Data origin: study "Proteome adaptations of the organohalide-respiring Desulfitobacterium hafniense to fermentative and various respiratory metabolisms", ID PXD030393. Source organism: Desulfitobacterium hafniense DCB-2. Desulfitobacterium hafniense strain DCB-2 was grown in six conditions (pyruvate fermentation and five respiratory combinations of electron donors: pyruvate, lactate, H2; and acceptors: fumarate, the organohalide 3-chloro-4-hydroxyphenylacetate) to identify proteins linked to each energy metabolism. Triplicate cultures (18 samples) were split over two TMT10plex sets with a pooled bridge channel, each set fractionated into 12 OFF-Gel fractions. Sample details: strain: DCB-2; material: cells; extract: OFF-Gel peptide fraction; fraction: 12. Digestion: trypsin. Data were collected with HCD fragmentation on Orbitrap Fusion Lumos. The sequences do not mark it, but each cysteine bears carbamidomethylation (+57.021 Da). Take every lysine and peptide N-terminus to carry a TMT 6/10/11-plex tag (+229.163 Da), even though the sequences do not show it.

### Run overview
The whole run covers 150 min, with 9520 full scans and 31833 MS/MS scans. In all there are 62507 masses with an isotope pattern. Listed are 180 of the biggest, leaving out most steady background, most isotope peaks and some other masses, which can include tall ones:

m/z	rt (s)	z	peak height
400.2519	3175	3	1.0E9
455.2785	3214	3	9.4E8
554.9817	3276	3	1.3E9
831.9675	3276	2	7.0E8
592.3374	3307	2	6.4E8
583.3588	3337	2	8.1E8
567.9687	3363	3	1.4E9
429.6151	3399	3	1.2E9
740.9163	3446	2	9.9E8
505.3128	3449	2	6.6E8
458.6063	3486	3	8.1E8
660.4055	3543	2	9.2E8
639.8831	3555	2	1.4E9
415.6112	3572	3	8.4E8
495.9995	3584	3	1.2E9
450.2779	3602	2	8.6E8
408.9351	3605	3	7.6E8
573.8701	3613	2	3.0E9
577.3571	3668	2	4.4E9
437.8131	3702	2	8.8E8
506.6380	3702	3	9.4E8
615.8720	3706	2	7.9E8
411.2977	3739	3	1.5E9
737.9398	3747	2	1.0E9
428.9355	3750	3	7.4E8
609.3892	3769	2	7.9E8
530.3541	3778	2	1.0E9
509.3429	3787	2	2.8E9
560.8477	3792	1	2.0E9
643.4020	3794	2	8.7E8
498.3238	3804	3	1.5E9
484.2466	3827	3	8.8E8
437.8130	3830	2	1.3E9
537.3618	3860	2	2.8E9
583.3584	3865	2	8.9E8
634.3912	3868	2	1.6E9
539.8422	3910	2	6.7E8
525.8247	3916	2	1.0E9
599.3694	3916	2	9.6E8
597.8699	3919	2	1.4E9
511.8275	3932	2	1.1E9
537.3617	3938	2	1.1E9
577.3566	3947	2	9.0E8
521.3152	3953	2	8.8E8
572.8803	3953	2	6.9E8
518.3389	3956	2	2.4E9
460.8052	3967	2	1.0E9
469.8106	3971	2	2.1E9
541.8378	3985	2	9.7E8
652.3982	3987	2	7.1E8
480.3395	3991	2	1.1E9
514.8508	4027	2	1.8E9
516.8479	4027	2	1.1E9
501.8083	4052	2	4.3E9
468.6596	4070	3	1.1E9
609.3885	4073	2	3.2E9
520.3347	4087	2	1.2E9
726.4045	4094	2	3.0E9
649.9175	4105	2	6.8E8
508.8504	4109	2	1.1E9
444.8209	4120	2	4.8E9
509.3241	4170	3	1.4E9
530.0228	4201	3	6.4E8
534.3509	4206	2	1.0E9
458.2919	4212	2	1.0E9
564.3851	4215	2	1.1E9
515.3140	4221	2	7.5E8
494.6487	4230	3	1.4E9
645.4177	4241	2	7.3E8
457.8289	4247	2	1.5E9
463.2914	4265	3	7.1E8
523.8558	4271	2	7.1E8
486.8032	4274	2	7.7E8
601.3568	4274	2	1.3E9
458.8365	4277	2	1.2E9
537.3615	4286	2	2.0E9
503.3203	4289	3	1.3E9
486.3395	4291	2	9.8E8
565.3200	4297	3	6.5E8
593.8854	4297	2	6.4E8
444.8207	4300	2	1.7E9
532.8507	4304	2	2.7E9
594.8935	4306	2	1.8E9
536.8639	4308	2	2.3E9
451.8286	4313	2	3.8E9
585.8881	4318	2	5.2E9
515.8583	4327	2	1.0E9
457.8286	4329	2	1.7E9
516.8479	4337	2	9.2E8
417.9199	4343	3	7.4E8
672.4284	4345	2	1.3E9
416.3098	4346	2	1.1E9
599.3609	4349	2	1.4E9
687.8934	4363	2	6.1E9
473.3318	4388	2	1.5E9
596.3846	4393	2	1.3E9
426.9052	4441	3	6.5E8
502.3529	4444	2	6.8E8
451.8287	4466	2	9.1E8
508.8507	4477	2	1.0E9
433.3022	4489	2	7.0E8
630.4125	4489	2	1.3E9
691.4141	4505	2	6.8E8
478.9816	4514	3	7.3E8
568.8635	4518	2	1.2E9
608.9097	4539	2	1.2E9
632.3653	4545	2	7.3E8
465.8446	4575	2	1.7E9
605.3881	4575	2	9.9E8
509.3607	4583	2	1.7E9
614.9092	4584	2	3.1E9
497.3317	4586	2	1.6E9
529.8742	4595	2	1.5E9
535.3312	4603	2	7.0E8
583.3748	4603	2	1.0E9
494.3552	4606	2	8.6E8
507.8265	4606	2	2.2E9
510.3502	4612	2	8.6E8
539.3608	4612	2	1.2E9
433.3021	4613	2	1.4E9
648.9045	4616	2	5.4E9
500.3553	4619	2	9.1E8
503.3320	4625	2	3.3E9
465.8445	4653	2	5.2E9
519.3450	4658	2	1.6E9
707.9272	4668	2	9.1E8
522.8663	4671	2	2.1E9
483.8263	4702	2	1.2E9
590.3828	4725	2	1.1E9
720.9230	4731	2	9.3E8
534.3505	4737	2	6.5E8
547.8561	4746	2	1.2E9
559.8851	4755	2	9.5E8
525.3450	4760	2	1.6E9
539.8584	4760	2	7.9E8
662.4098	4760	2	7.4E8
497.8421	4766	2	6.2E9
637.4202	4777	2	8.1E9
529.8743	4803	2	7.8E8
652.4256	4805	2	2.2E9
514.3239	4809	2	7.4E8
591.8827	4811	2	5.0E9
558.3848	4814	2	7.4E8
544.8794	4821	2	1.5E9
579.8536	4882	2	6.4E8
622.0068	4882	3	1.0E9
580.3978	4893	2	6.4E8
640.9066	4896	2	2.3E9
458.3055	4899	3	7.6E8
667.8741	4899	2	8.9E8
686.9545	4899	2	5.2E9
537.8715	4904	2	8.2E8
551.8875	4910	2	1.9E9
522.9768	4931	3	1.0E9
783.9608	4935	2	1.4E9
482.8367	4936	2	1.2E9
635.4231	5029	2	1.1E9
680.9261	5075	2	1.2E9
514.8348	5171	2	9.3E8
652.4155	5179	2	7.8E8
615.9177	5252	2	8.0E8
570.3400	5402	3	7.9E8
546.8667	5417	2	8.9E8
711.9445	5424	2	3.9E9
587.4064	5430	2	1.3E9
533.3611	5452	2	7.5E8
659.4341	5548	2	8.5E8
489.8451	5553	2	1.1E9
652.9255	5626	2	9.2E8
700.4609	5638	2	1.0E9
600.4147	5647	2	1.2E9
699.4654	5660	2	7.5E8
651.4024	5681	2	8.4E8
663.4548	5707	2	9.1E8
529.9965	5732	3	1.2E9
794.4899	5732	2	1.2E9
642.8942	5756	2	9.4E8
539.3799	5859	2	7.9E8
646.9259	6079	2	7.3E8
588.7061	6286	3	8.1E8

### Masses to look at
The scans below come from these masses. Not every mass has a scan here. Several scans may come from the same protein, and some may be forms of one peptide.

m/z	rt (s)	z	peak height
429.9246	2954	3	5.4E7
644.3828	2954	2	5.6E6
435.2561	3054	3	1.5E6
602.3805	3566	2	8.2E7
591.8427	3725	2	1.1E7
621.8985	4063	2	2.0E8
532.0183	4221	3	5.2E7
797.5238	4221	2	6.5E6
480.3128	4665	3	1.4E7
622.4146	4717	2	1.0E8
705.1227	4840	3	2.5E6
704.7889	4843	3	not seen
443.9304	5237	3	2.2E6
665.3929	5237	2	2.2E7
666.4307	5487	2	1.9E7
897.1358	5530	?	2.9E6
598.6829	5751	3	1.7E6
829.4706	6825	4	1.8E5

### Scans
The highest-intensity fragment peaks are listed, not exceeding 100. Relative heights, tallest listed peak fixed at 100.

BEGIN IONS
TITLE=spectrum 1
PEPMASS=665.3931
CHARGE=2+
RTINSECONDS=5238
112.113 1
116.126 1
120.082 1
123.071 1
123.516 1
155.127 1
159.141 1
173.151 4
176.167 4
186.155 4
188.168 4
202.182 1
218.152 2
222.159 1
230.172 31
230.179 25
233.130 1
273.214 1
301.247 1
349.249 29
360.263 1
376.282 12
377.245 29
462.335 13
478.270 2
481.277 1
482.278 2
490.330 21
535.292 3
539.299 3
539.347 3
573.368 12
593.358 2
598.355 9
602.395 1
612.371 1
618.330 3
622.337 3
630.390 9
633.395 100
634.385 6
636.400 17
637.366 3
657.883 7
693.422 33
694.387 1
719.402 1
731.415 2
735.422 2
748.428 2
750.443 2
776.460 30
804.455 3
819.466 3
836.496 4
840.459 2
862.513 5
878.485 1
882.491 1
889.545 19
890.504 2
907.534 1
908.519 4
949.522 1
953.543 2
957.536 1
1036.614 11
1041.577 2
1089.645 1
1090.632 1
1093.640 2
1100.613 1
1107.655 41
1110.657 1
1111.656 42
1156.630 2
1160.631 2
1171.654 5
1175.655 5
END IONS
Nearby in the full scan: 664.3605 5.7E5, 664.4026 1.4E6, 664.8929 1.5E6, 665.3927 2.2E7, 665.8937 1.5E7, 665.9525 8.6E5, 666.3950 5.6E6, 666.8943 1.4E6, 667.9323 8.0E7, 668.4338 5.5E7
Candidate peptides:
1) FLM[+15.9949]GPYK (0.99)
Source protein: Trigger factor domain protein (Dhaf_0732, B8FW10)
Ion assignments: y1 (376.282), y2 (539.347), y3 (636.400), y4 (693.422), y5 (840.459), y6 (953.543), b1 (377.245), b2 (490.330), b3 (637.366), b4 (694.387), y5-CH4SO (776.460), y6-CH4SO (889.545), b3-CH4SO (573.368), b4-CH4SO (630.390), b6-CH4SO (890.504), a1 (349.249), a2 (462.335), p-CH4SO(2+) (633.395), imm(F) (120.082), whole tag (230.172)

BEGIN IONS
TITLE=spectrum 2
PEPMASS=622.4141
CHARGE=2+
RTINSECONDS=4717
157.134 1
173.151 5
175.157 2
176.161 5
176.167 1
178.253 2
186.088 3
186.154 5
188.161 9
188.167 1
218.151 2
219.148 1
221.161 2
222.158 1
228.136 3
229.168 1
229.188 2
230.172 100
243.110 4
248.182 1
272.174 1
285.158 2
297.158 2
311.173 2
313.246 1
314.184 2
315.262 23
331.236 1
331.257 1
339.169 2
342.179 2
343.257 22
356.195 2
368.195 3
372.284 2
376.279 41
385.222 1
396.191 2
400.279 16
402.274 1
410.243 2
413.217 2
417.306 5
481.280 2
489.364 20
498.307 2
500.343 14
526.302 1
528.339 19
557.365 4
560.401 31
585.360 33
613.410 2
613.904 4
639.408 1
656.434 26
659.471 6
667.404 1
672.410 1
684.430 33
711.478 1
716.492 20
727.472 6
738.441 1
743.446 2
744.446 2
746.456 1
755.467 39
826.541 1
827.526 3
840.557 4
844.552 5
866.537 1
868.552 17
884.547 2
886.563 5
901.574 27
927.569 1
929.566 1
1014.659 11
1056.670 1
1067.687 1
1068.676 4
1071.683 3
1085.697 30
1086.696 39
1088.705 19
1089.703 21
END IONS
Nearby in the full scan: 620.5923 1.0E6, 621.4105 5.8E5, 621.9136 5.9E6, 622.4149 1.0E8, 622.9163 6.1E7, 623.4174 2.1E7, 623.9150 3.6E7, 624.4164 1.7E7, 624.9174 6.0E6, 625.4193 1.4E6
Candidate peptides:
1) LGQGVAIK (0.99)
Source protein: Peptidase M42 family protein (Dhaf_2766, B8FX71)
Ion assignments: y1 (376.279), y2 (489.364), y3 (560.401), y4 (659.471), y5 (716.492), y6 (844.552), y7 (901.574), b1 (343.257), b2 (400.279), b3 (528.339), b4 (585.360), b5 (684.430), b6 (755.467), b7 (868.552), y6-NH3 (827.526), y7-NH3 (884.547), b5-NH3 (667.404), b6-NH3 (738.441), a1 (315.262), a2 (372.284), a3 (500.343), a4 (557.365), a5 (656.434), a6 (727.472), a7 (840.557), p-H2O(2+) (613.410), p-NH3(2+) (613.904), int. GQ (186.088), int. GVA (228.136), int. GQG (243.110), int. QGV (285.158), int. GQGV (342.179), int. QGVA (356.195), whole tag (230.172)

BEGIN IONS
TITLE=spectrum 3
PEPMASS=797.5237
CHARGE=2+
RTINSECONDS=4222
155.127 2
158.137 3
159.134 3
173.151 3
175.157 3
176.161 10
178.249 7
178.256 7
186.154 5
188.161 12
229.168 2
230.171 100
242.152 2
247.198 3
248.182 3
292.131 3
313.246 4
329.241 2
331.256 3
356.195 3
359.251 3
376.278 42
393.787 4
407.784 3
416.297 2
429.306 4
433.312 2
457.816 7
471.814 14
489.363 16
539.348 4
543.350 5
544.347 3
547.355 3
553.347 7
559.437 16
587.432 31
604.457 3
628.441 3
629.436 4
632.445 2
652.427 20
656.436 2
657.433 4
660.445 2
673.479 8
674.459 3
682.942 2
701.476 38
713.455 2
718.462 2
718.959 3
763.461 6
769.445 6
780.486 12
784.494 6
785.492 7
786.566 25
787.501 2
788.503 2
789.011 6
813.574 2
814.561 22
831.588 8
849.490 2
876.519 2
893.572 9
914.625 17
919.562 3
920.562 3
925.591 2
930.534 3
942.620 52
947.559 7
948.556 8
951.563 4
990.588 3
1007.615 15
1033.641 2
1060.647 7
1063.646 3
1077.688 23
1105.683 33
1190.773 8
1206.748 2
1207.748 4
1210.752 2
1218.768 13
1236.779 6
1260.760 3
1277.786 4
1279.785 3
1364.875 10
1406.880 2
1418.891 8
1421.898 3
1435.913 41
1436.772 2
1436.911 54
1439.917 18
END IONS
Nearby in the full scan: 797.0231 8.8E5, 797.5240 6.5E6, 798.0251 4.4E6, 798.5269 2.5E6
Candidate peptides:
1) KNLQYIK (0.99)
Source protein: Acetyl-CoA carboxylase, biotin carboxyl carrier protein (Dhaf_3508, B8FQ65)
Ion assignments: y1 (376.278), y2 (489.363), y3 (652.427), y4 (780.486), y5 (893.572), y6 (1007.615), b1 (587.432), b2 (701.476), b3 (814.561), b4 (942.620), b4(2+) (471.814), b5 (1105.683), b5(2+) (553.347), b6 (1218.768), y1-NH3 (359.251), y4-NH3 (763.461), y6-NH3 (990.588), b4-NH3 (925.591), a1 (559.437), a2 (673.479), a3 (786.566), a4 (914.625), a5 (1077.688), a6 (1190.773), p-NH3(2+) (789.011), int. LQ (242.152), int. QY (292.131), int. NLQ (356.195), whole tag (230.171)

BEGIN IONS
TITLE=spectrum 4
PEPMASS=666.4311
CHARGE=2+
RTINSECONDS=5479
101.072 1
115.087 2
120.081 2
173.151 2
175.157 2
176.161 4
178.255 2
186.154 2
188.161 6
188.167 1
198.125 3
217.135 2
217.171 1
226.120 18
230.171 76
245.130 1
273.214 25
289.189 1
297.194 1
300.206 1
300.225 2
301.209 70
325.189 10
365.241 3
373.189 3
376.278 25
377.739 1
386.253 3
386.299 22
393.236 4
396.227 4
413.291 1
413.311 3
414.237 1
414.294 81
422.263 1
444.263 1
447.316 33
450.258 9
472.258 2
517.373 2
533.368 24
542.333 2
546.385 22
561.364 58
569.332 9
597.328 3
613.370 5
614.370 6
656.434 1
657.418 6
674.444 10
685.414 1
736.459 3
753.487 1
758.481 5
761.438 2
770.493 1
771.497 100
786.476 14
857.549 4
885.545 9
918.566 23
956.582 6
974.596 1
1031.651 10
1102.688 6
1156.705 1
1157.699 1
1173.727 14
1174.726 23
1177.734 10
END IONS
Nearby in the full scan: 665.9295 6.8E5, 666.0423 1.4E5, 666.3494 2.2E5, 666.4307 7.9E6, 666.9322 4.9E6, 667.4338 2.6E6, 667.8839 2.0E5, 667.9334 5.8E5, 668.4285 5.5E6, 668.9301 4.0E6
Candidate peptides:
1) ALFPQVAK (0.99)
Source protein: Acetyl-CoA carboxylase, biotin carboxyl carrier protein (Dhaf_3508, B8FQ65)
Ion assignments: y1 (376.278), y2 (447.316), y3 (546.385), y4 (674.444), y5 (771.497), y5(2+) (386.253), y6 (918.566), y7 (1031.651), b1 (301.209), b2 (414.294), b3 (561.364), b5 (786.476), b6 (885.545), b7 (956.582), y4-H2O (656.434), y5-NH3(2+) (377.739), a1 (273.214), a2 (386.299), a3 (533.368), a5 (758.481), a6 (857.549), p-H2O(2+) (657.418), int. PQ-CO (198.125), int. FP-CO (217.135), int. PQ (226.120), int. FP (245.130), int. PQV (325.189), int. FPQ (373.189), int. PQVA (396.227), int. FPQV (472.258), imm(Q) (101.072), imm(F) (120.081), whole tag (230.171)

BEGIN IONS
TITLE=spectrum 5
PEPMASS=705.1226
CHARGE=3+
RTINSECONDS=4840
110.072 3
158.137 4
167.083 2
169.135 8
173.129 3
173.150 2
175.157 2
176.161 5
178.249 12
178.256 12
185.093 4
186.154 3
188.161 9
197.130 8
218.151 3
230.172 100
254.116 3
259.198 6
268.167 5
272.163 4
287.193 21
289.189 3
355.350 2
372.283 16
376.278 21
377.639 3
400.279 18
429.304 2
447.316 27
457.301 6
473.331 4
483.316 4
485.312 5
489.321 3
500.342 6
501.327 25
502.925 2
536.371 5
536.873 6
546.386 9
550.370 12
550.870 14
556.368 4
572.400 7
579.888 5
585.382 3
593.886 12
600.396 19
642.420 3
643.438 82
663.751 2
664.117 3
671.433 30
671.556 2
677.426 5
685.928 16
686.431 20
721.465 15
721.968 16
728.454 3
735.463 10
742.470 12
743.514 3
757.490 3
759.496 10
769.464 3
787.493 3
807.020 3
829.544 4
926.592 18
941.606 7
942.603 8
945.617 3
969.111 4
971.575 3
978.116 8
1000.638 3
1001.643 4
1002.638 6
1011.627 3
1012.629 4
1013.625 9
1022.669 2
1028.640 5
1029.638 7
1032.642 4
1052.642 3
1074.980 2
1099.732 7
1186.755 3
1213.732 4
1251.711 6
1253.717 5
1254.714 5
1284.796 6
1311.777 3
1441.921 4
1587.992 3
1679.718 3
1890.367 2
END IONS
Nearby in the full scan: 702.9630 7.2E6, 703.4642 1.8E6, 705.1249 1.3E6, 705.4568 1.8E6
Candidate peptides:
1) GITVAAKSPSVPVAK isolated at M+1 (0.99)
Source protein: Acetyl-CoA carboxylase, biotin carboxyl carrier protein (Dhaf_3508, B8FQ65)
Ion assignments: y1 (376.278), y2 (447.316), y3 (546.386), y4 (643.438), y6 (829.544), y7 (926.592), y8 (1013.625), y10 (1441.921), y10(2+) (721.465), b1 (287.193), b2 (400.279), b3 (501.327), b4 (600.396), b5 (671.433), b6 (742.470), b7 (1099.732), b7(2+) (550.370), b8 (1186.755), b8(2+) (593.886), b10(2+) (685.928), b11(2+) (735.463), y2-H2O (429.304), b3-H2O (483.316), a1 (259.198), a2 (372.283), a3 (473.331), a4 (572.400), int. SP-H2O (167.083), int. VP-CO (169.135), int. SP (185.093), int. VP (197.130), int. PVA (268.167), int. TVA (272.163), int. AAK (500.342), whole tag (230.172), b7(2+) 13C (550.870), b10(2+) 13C (686.431), y10(2+) 13C (721.968)

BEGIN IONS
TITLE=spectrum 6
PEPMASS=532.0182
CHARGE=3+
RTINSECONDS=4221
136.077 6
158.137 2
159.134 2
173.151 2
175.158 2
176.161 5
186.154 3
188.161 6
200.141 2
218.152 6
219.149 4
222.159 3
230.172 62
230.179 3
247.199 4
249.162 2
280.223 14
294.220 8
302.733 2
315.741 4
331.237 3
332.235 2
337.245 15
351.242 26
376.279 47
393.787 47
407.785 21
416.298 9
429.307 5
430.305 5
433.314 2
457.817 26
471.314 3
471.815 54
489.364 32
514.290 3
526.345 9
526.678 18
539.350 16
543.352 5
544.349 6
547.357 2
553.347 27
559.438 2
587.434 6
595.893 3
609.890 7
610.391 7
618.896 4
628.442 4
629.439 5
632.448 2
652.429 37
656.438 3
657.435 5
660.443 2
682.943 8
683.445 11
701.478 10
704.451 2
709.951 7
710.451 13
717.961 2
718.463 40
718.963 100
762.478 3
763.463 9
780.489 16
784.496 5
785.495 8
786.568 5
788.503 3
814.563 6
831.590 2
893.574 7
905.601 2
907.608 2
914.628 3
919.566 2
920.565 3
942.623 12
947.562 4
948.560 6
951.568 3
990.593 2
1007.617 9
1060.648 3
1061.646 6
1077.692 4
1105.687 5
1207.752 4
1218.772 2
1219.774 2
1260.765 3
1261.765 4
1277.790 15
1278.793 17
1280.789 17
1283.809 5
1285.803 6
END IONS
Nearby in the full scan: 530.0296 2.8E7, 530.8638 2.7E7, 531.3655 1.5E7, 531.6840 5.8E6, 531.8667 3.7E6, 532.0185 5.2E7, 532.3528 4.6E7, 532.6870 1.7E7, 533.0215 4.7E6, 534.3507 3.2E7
The same neutral mass as scan 3, at another charge and at about the same time. The peaks in common include that scan's b5(2+), b6, y1, y2, y3, y4, y5 and y6.
Candidate peptides:
1) KNLQYIK (0.99)
Source protein: Acetyl-CoA carboxylase, biotin carboxyl carrier protein (Dhaf_3508, B8FQ65)
Ion assignments: y1 (376.279), y2 (489.364), y3 (652.429), y4 (780.489), y5 (893.574), y6 (1007.617), b1 (587.434), b1(2+) (294.220), b2 (701.478), b2(2+) (351.242), b3 (814.563), b3(2+) (407.785), b4 (942.623), b4(2+) (471.815), b5 (1105.687), b5(2+) (553.347), b6 (1218.772), b6(2+) (609.890), y4-H2O (762.478), y4-NH3 (763.463), y6-NH3 (990.593), a1 (559.438), a3 (786.568), a4 (914.628), a5 (1077.692), p-NH3(3+) (526.345), imm(Y) (136.077), whole tag (230.172), p-NH3(3+) 13C (526.678), b6(2+) 13C (610.391), b6 13C (1219.774)

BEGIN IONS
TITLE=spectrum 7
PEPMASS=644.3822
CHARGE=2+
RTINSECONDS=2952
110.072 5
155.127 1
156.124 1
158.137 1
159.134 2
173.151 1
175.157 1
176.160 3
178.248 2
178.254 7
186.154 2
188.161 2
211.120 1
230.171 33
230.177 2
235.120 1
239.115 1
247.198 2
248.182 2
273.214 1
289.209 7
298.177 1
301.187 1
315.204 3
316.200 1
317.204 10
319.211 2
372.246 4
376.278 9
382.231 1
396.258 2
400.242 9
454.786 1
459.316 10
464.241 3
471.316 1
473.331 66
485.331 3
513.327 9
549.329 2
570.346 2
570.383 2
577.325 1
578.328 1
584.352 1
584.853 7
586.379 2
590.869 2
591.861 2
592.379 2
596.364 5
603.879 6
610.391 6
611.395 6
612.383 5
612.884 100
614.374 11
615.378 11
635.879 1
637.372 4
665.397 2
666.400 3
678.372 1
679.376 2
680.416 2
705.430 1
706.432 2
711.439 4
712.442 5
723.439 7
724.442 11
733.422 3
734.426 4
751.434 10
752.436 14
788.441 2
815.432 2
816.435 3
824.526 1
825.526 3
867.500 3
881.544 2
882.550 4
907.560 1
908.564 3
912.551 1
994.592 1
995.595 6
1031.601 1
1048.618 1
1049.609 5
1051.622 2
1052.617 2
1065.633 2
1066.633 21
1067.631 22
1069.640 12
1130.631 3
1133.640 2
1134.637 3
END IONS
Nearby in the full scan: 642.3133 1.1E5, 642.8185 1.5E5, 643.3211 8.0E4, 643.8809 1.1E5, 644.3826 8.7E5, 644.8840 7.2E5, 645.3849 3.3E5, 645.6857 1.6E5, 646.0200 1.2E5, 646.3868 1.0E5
Candidate peptides:
1) SM[+15.9949]ITHPK (0.99)
Source protein: Peptidase M42 family protein (Dhaf_2766, B8FX71)
Ion assignments: y1 (376.278), y2 (473.331), y3 (610.391), y4 (711.439), y5 (824.526), b1 (317.204), b2 (464.241), b3 (577.325), b4 (678.372), b5 (815.432), y3-H2O (592.379), y6-CH4SO (907.560), b2-CH4SO (400.242), b3-CH4SO (513.327), b4-CH4SO (614.374), b5-CH4SO (751.434), a1 (289.209), a3 (549.329), p-CH4SO(2+) (612.383), imm(H) (110.072), whole tag (230.171)

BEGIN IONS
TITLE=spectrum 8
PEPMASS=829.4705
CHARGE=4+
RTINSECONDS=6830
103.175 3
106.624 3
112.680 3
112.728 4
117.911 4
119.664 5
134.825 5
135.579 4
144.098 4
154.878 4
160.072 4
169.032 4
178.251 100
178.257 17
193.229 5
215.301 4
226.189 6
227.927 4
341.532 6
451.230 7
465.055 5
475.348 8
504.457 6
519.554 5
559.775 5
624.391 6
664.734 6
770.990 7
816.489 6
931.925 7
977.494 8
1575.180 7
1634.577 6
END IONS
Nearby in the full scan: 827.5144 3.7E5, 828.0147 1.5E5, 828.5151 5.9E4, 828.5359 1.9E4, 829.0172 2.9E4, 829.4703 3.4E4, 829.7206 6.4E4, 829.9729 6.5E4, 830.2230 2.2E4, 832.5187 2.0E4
Candidate peptides: not identified

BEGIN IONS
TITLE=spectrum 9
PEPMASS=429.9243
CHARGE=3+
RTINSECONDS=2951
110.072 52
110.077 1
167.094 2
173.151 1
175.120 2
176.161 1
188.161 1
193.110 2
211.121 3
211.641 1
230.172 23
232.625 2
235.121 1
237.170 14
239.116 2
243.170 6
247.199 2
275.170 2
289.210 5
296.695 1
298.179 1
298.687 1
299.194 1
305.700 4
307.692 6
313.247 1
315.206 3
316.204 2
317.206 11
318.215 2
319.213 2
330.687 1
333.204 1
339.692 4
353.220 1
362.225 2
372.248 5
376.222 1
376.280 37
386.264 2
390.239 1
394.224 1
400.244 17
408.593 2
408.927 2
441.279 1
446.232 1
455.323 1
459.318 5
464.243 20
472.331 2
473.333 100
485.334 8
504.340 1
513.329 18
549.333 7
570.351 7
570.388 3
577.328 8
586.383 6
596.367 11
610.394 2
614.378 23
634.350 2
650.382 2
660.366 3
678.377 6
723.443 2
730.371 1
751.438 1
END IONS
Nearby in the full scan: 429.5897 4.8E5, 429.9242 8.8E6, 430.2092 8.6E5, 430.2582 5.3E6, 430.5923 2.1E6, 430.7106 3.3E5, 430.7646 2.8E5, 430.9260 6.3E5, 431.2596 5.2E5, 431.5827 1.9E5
Same neutral mass as scan 7, at another charge and at about the same time. Recurring here: that scan's b1, b2, b3, b4, y1, y2 and y3.
Candidate peptides:
1) SM[+15.9949]ITHPK (0.99)
Source protein: Peptidase M42 family protein (Dhaf_2766, B8FX71)
Ion assignments: y1 (376.280), y2 (473.333), y2(2+) (237.170), y3 (610.394), y3(2+) (305.700), b1 (317.206), b2 (464.243), b3 (577.328), b4 (678.377), y2-H2O (455.323), b2-CH4SO (400.244), b2-H2O (446.232), b3-CH4SO (513.329), b4-CH4SO (614.378), b4-H2O (660.366), b5-CH4SO (751.438), a1 (289.210), a3 (549.333), a4 (650.382), p-CH4SO(3+) (408.593), int. TH-CO (211.121), int. HP (235.121), int. TH (239.116), imm(H) (110.072), whole tag (230.172), p-CH4SO(3+) 13C (408.927)

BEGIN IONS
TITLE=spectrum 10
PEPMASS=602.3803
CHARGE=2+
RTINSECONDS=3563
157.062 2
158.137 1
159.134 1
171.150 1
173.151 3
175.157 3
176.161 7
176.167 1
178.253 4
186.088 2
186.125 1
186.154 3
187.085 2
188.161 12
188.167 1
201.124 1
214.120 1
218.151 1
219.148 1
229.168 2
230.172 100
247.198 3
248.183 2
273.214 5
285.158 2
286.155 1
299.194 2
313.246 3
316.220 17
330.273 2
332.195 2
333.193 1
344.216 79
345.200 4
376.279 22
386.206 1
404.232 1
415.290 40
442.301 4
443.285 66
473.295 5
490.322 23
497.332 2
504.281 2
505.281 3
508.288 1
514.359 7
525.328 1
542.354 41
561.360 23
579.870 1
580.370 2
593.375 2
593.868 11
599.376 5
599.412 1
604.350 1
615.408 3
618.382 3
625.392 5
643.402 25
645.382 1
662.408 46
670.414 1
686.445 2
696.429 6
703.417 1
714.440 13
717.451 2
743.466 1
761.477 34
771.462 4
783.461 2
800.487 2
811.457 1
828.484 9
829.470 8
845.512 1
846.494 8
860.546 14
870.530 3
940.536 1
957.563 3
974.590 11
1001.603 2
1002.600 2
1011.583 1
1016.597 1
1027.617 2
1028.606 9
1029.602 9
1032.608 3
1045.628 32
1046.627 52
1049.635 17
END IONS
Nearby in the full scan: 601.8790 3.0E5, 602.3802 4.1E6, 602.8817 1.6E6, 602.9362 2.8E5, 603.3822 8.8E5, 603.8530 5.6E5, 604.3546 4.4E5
Candidate peptides:
1) NVVTANK (0.99)
Source protein: Homoserine dehydrogenase (Dhaf_2479, B8FU93)
Ion assignments: y1 (376.279), y2 (490.322), y3 (561.360), y4 (662.408), y5 (761.477), y6 (860.546), b1 (344.216), b2 (443.285), b3 (542.354), b4 (643.402), b5 (714.440), b6 (828.484), y2-NH3 (473.295), y4-NH3 (645.382), y5-H2O (743.466), b3-NH3 (525.328), b4-H2O (625.392), b5-H2O (696.429), b6-NH3 (811.457), a1 (316.220), a2 (415.290), a3 (514.359), a4 (615.408), a5 (686.445), a6 (800.487), p-H2O(2+) (593.375), p-NH3(2+) (593.868), int. AN (186.088), int. VT (201.124), int. VTAN (386.206), whole tag (230.172)

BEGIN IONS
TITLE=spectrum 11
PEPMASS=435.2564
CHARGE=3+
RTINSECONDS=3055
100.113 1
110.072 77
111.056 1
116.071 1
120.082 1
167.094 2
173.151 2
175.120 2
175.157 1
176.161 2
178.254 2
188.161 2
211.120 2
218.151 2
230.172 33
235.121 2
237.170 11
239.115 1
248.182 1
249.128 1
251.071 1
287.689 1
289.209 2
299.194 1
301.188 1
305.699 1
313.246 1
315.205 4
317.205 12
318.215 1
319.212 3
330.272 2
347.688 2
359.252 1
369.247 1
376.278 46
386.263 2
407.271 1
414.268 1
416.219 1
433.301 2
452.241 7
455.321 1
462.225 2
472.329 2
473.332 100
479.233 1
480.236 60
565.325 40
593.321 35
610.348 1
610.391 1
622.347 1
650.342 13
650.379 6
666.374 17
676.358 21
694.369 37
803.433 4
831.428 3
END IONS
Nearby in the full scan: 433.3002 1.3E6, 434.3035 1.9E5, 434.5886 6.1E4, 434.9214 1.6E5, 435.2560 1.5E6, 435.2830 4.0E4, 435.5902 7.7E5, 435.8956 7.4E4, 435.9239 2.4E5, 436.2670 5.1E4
Against scan 9, the neutral mass is about 16.00 Da heavier. Shared peaks include scan 9's b1, y1, y2, y2(2+), y3 and y3(2+). Moved by the same mass: that scan's b2 to 480.236, b3 to 593.321, b4 to 694.369.
Candidate peptides:
1) SM[+31.9898]ITHPK (0.90)
Source protein: Peptidase M42 family protein (Dhaf_2766, B8FX71)
Ion assignments: y1 (376.278), y2 (473.332), y2(2+) (237.170), y3 (610.391), y3(2+) (305.699), b1 (317.205), b2 (480.236), b3 (593.321), b4 (694.369), b5 (831.428), b5(2+) (416.219), y1-NH3 (359.252), y2-H2O (455.321), b2-H2O (462.225), b4-H2O (676.358), a1 (289.209), a2 (452.241), a3 (565.325), a4 (666.374), a5 (803.433), int. TH-CO (211.120), int. HP (235.121), int. TH (239.115), imm(H) (110.072), whole tag (230.172)

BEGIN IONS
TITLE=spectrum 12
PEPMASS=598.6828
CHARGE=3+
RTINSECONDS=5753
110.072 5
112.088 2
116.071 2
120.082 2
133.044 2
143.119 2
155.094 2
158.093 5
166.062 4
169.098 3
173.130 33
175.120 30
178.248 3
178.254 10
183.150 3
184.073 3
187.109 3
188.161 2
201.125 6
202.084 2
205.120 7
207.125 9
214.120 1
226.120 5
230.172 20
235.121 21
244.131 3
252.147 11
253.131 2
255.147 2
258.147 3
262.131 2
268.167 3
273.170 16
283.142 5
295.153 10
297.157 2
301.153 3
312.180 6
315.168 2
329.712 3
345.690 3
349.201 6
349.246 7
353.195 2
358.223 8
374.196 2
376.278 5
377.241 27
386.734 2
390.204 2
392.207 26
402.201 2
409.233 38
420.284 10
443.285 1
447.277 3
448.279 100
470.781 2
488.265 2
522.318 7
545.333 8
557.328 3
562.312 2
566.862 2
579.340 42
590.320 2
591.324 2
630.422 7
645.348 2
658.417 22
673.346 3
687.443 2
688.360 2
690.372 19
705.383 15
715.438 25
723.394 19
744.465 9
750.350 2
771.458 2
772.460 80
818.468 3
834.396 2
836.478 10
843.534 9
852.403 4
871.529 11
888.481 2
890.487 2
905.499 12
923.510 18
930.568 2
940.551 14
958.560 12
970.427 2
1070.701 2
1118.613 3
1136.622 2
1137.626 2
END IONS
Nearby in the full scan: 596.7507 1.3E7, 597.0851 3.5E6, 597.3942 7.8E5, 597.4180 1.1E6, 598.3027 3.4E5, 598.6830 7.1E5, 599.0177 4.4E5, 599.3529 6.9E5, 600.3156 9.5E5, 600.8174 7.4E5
Candidate peptides: unidentified

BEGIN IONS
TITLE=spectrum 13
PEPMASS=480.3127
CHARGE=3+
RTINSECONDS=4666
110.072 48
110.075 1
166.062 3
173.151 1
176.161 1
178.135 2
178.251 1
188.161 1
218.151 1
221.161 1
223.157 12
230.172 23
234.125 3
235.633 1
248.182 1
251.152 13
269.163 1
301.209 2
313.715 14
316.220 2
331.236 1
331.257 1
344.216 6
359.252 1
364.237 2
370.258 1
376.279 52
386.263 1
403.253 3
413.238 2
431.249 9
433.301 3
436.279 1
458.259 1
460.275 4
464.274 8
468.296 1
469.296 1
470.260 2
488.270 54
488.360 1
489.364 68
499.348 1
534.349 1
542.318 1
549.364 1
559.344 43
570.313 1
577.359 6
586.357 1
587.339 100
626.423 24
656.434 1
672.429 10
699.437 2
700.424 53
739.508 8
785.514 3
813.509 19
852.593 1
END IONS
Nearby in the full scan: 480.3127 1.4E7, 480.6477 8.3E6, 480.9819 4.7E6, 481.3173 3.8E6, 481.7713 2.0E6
Candidate peptides:
1) NSGVILHLK (0.99)
Source protein: Capsule synthesis protein CapA domain-containing protein (Dhaf_0820, B8FWZ7)
Ion assignments: y1 (376.279), y2 (489.364), y3 (626.423), y3(2+) (313.715), y4 (739.508), y4(2+) (370.258), y5 (852.593), b1 (344.216), b2 (431.249), b3 (488.270), b4 (587.339), b5 (700.424), b6 (813.509), y1-NH3 (359.252), b2-H2O (413.238), b3-H2O (470.260), b4-NH3 (570.313), a1 (316.220), a2 (403.253), a3 (460.275), a4 (559.344), a5 (672.429), a6 (785.514), int. LH-CO (223.157), int. LH (251.152), int. ILH (364.237), imm(H) (110.072), whole tag (230.172)

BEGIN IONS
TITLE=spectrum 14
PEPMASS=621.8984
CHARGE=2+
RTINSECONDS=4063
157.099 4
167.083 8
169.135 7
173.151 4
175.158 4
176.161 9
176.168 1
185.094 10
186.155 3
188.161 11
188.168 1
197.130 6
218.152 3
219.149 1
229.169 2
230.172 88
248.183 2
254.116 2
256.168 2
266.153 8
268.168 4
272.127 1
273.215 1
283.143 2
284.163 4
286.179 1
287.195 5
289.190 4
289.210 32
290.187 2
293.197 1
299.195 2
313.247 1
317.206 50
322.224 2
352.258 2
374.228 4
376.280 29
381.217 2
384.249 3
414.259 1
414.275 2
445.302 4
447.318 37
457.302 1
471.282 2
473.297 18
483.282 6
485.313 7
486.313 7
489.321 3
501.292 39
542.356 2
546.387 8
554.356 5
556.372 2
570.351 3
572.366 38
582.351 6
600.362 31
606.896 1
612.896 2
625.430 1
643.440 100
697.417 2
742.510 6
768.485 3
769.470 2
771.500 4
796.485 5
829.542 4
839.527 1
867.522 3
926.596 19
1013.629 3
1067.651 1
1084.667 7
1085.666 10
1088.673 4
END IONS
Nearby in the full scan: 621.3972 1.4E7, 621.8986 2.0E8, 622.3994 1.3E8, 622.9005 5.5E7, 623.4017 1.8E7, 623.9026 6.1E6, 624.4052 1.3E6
Candidate peptides:
1) SPSVPVAK (0.99)
Source protein: Acetyl-CoA carboxylase, biotin carboxyl carrier protein (Dhaf_3508, B8FQ65)
Ion assignments: y1 (376.280), y2 (447.318), y3 (546.387), y4 (643.440), y4(2+) (322.224), y5 (742.510), y6 (829.542), y7 (926.596), b1 (317.206), b2 (414.259), b3 (501.292), b4 (600.362), b5 (697.417), b6 (796.485), b7 (867.522), y4-H2O (625.430), b3-H2O (483.282), b4-H2O (582.351), a1 (289.210), a3 (473.297), a4 (572.366), a6 (768.485), a7 (839.527), p-H2O(2+) (612.896), int. PS-CO (157.099), int. PS-H2O (167.083), int. VP-CO (169.135), int. PS (185.094), int. VP (197.130), int. PSV-H2O (266.153), int. PVA (268.168), int. PSV (284.163), int. PSVP (381.217), whole tag (230.172)

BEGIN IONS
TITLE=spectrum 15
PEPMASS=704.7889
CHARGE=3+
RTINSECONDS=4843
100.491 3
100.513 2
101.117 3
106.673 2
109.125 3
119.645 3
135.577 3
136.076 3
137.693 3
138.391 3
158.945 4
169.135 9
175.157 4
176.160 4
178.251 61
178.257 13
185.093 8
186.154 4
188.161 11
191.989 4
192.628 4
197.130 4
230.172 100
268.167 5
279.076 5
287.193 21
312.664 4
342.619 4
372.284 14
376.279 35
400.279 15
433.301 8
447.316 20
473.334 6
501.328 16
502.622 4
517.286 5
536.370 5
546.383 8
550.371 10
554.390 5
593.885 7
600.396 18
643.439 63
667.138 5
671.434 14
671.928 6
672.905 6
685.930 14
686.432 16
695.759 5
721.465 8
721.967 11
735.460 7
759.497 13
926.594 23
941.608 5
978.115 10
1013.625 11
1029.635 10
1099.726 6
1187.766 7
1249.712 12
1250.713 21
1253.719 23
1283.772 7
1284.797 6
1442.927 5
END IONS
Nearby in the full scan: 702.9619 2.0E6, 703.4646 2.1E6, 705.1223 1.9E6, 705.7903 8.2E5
Against scan 14, the neutral mass is about 869.56 Da heavier. Shared peaks include scan 14's y1, y2, y3, y4 and y7.
Candidate peptides:
1) GITVAAKSPSVPVAK (0.99)
Source protein: Acetyl-CoA carboxylase, biotin carboxyl carrier protein (Dhaf_3508, B8FQ65)
Ion assignments: y1 (376.279), y2 (447.316), y3 (546.383), y4 (643.439), y7 (926.594), y8 (1013.625), y10(2+) (721.465), b1 (287.193), b2 (400.279), b3 (501.328), b4 (600.396), b5 (671.434), b7 (1099.726), b7(2+) (550.371), b8(2+) (593.885), b10(2+) (685.930), b11(2+) (735.460), a2 (372.284), a3 (473.334), int. VP-CO (169.135), int. SP (185.093), int. VP (197.130), int. PVA (268.167), whole tag (230.172), b10(2+) 13C (686.432), y10(2+) 13C (721.967)

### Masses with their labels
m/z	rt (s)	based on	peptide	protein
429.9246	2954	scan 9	SM[+15.9949]ITHPK	Peptidase M42 family protein (B8FX71)
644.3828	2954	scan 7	SM[+15.9949]ITHPK	Peptidase M42 family protein (B8FX71)
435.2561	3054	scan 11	SM[+31.9898]ITHPK	Peptidase M42 family protein (B8FX71)
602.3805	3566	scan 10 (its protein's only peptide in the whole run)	NVVTANK	Homoserine dehydrogenase (B8FU93) (rests on one peptide)
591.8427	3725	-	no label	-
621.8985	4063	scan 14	SPSVPVAK	Acetyl-CoA carboxylase, biotin carboxyl carrier protein (B8FQ65)
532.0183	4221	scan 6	KNLQYIK	Acetyl-CoA carboxylase, biotin carboxyl carrier protein (B8FQ65)
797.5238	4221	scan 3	KNLQYIK	Acetyl-CoA carboxylase, biotin carboxyl carrier protein (B8FQ65)
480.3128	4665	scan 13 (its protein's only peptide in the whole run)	NSGVILHLK	Capsule synthesis protein CapA domain-containing protein (B8FWZ7) (rests on one peptide)
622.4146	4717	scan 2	LGQGVAIK	Peptidase M42 family protein (B8FX71)
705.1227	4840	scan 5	GITVAAKSPSVPVAK isolated at M+1	Acetyl-CoA carboxylase, biotin carboxyl carrier protein (B8FQ65)
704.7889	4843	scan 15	GITVAAKSPSVPVAK	Acetyl-CoA carboxylase, biotin carboxyl carrier protein (B8FQ65)
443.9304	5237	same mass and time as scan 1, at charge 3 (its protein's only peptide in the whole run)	FLM[+15.9949]GPYK	Trigger factor domain protein (B8FW10) (rests on one peptide)
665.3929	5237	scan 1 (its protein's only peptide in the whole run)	FLM[+15.9949]GPYK	Trigger factor domain protein (B8FW10) (rests on one peptide)
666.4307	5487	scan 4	ALFPQVAK	Acetyl-CoA carboxylase, biotin carboxyl carrier protein (B8FQ65)
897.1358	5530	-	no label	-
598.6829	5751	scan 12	no label	-
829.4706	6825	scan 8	no label	-

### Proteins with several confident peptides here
- Scans 2, 7, 9 and 11: 2 peptides of Peptidase M42 family protein (Dhaf_2766, B8FX71). These scans cover residues 239-246 and 251-257 of its 336 residues.
- Scans 3, 4, 5, 6, 14 and 15: 4 peptides of Acetyl-CoA carboxylase, biotin carboxyl carrier protein (Dhaf_3508, B8FQ65). These scans cover residues 428-435, 444-458 and 543-549 of its 621 residues.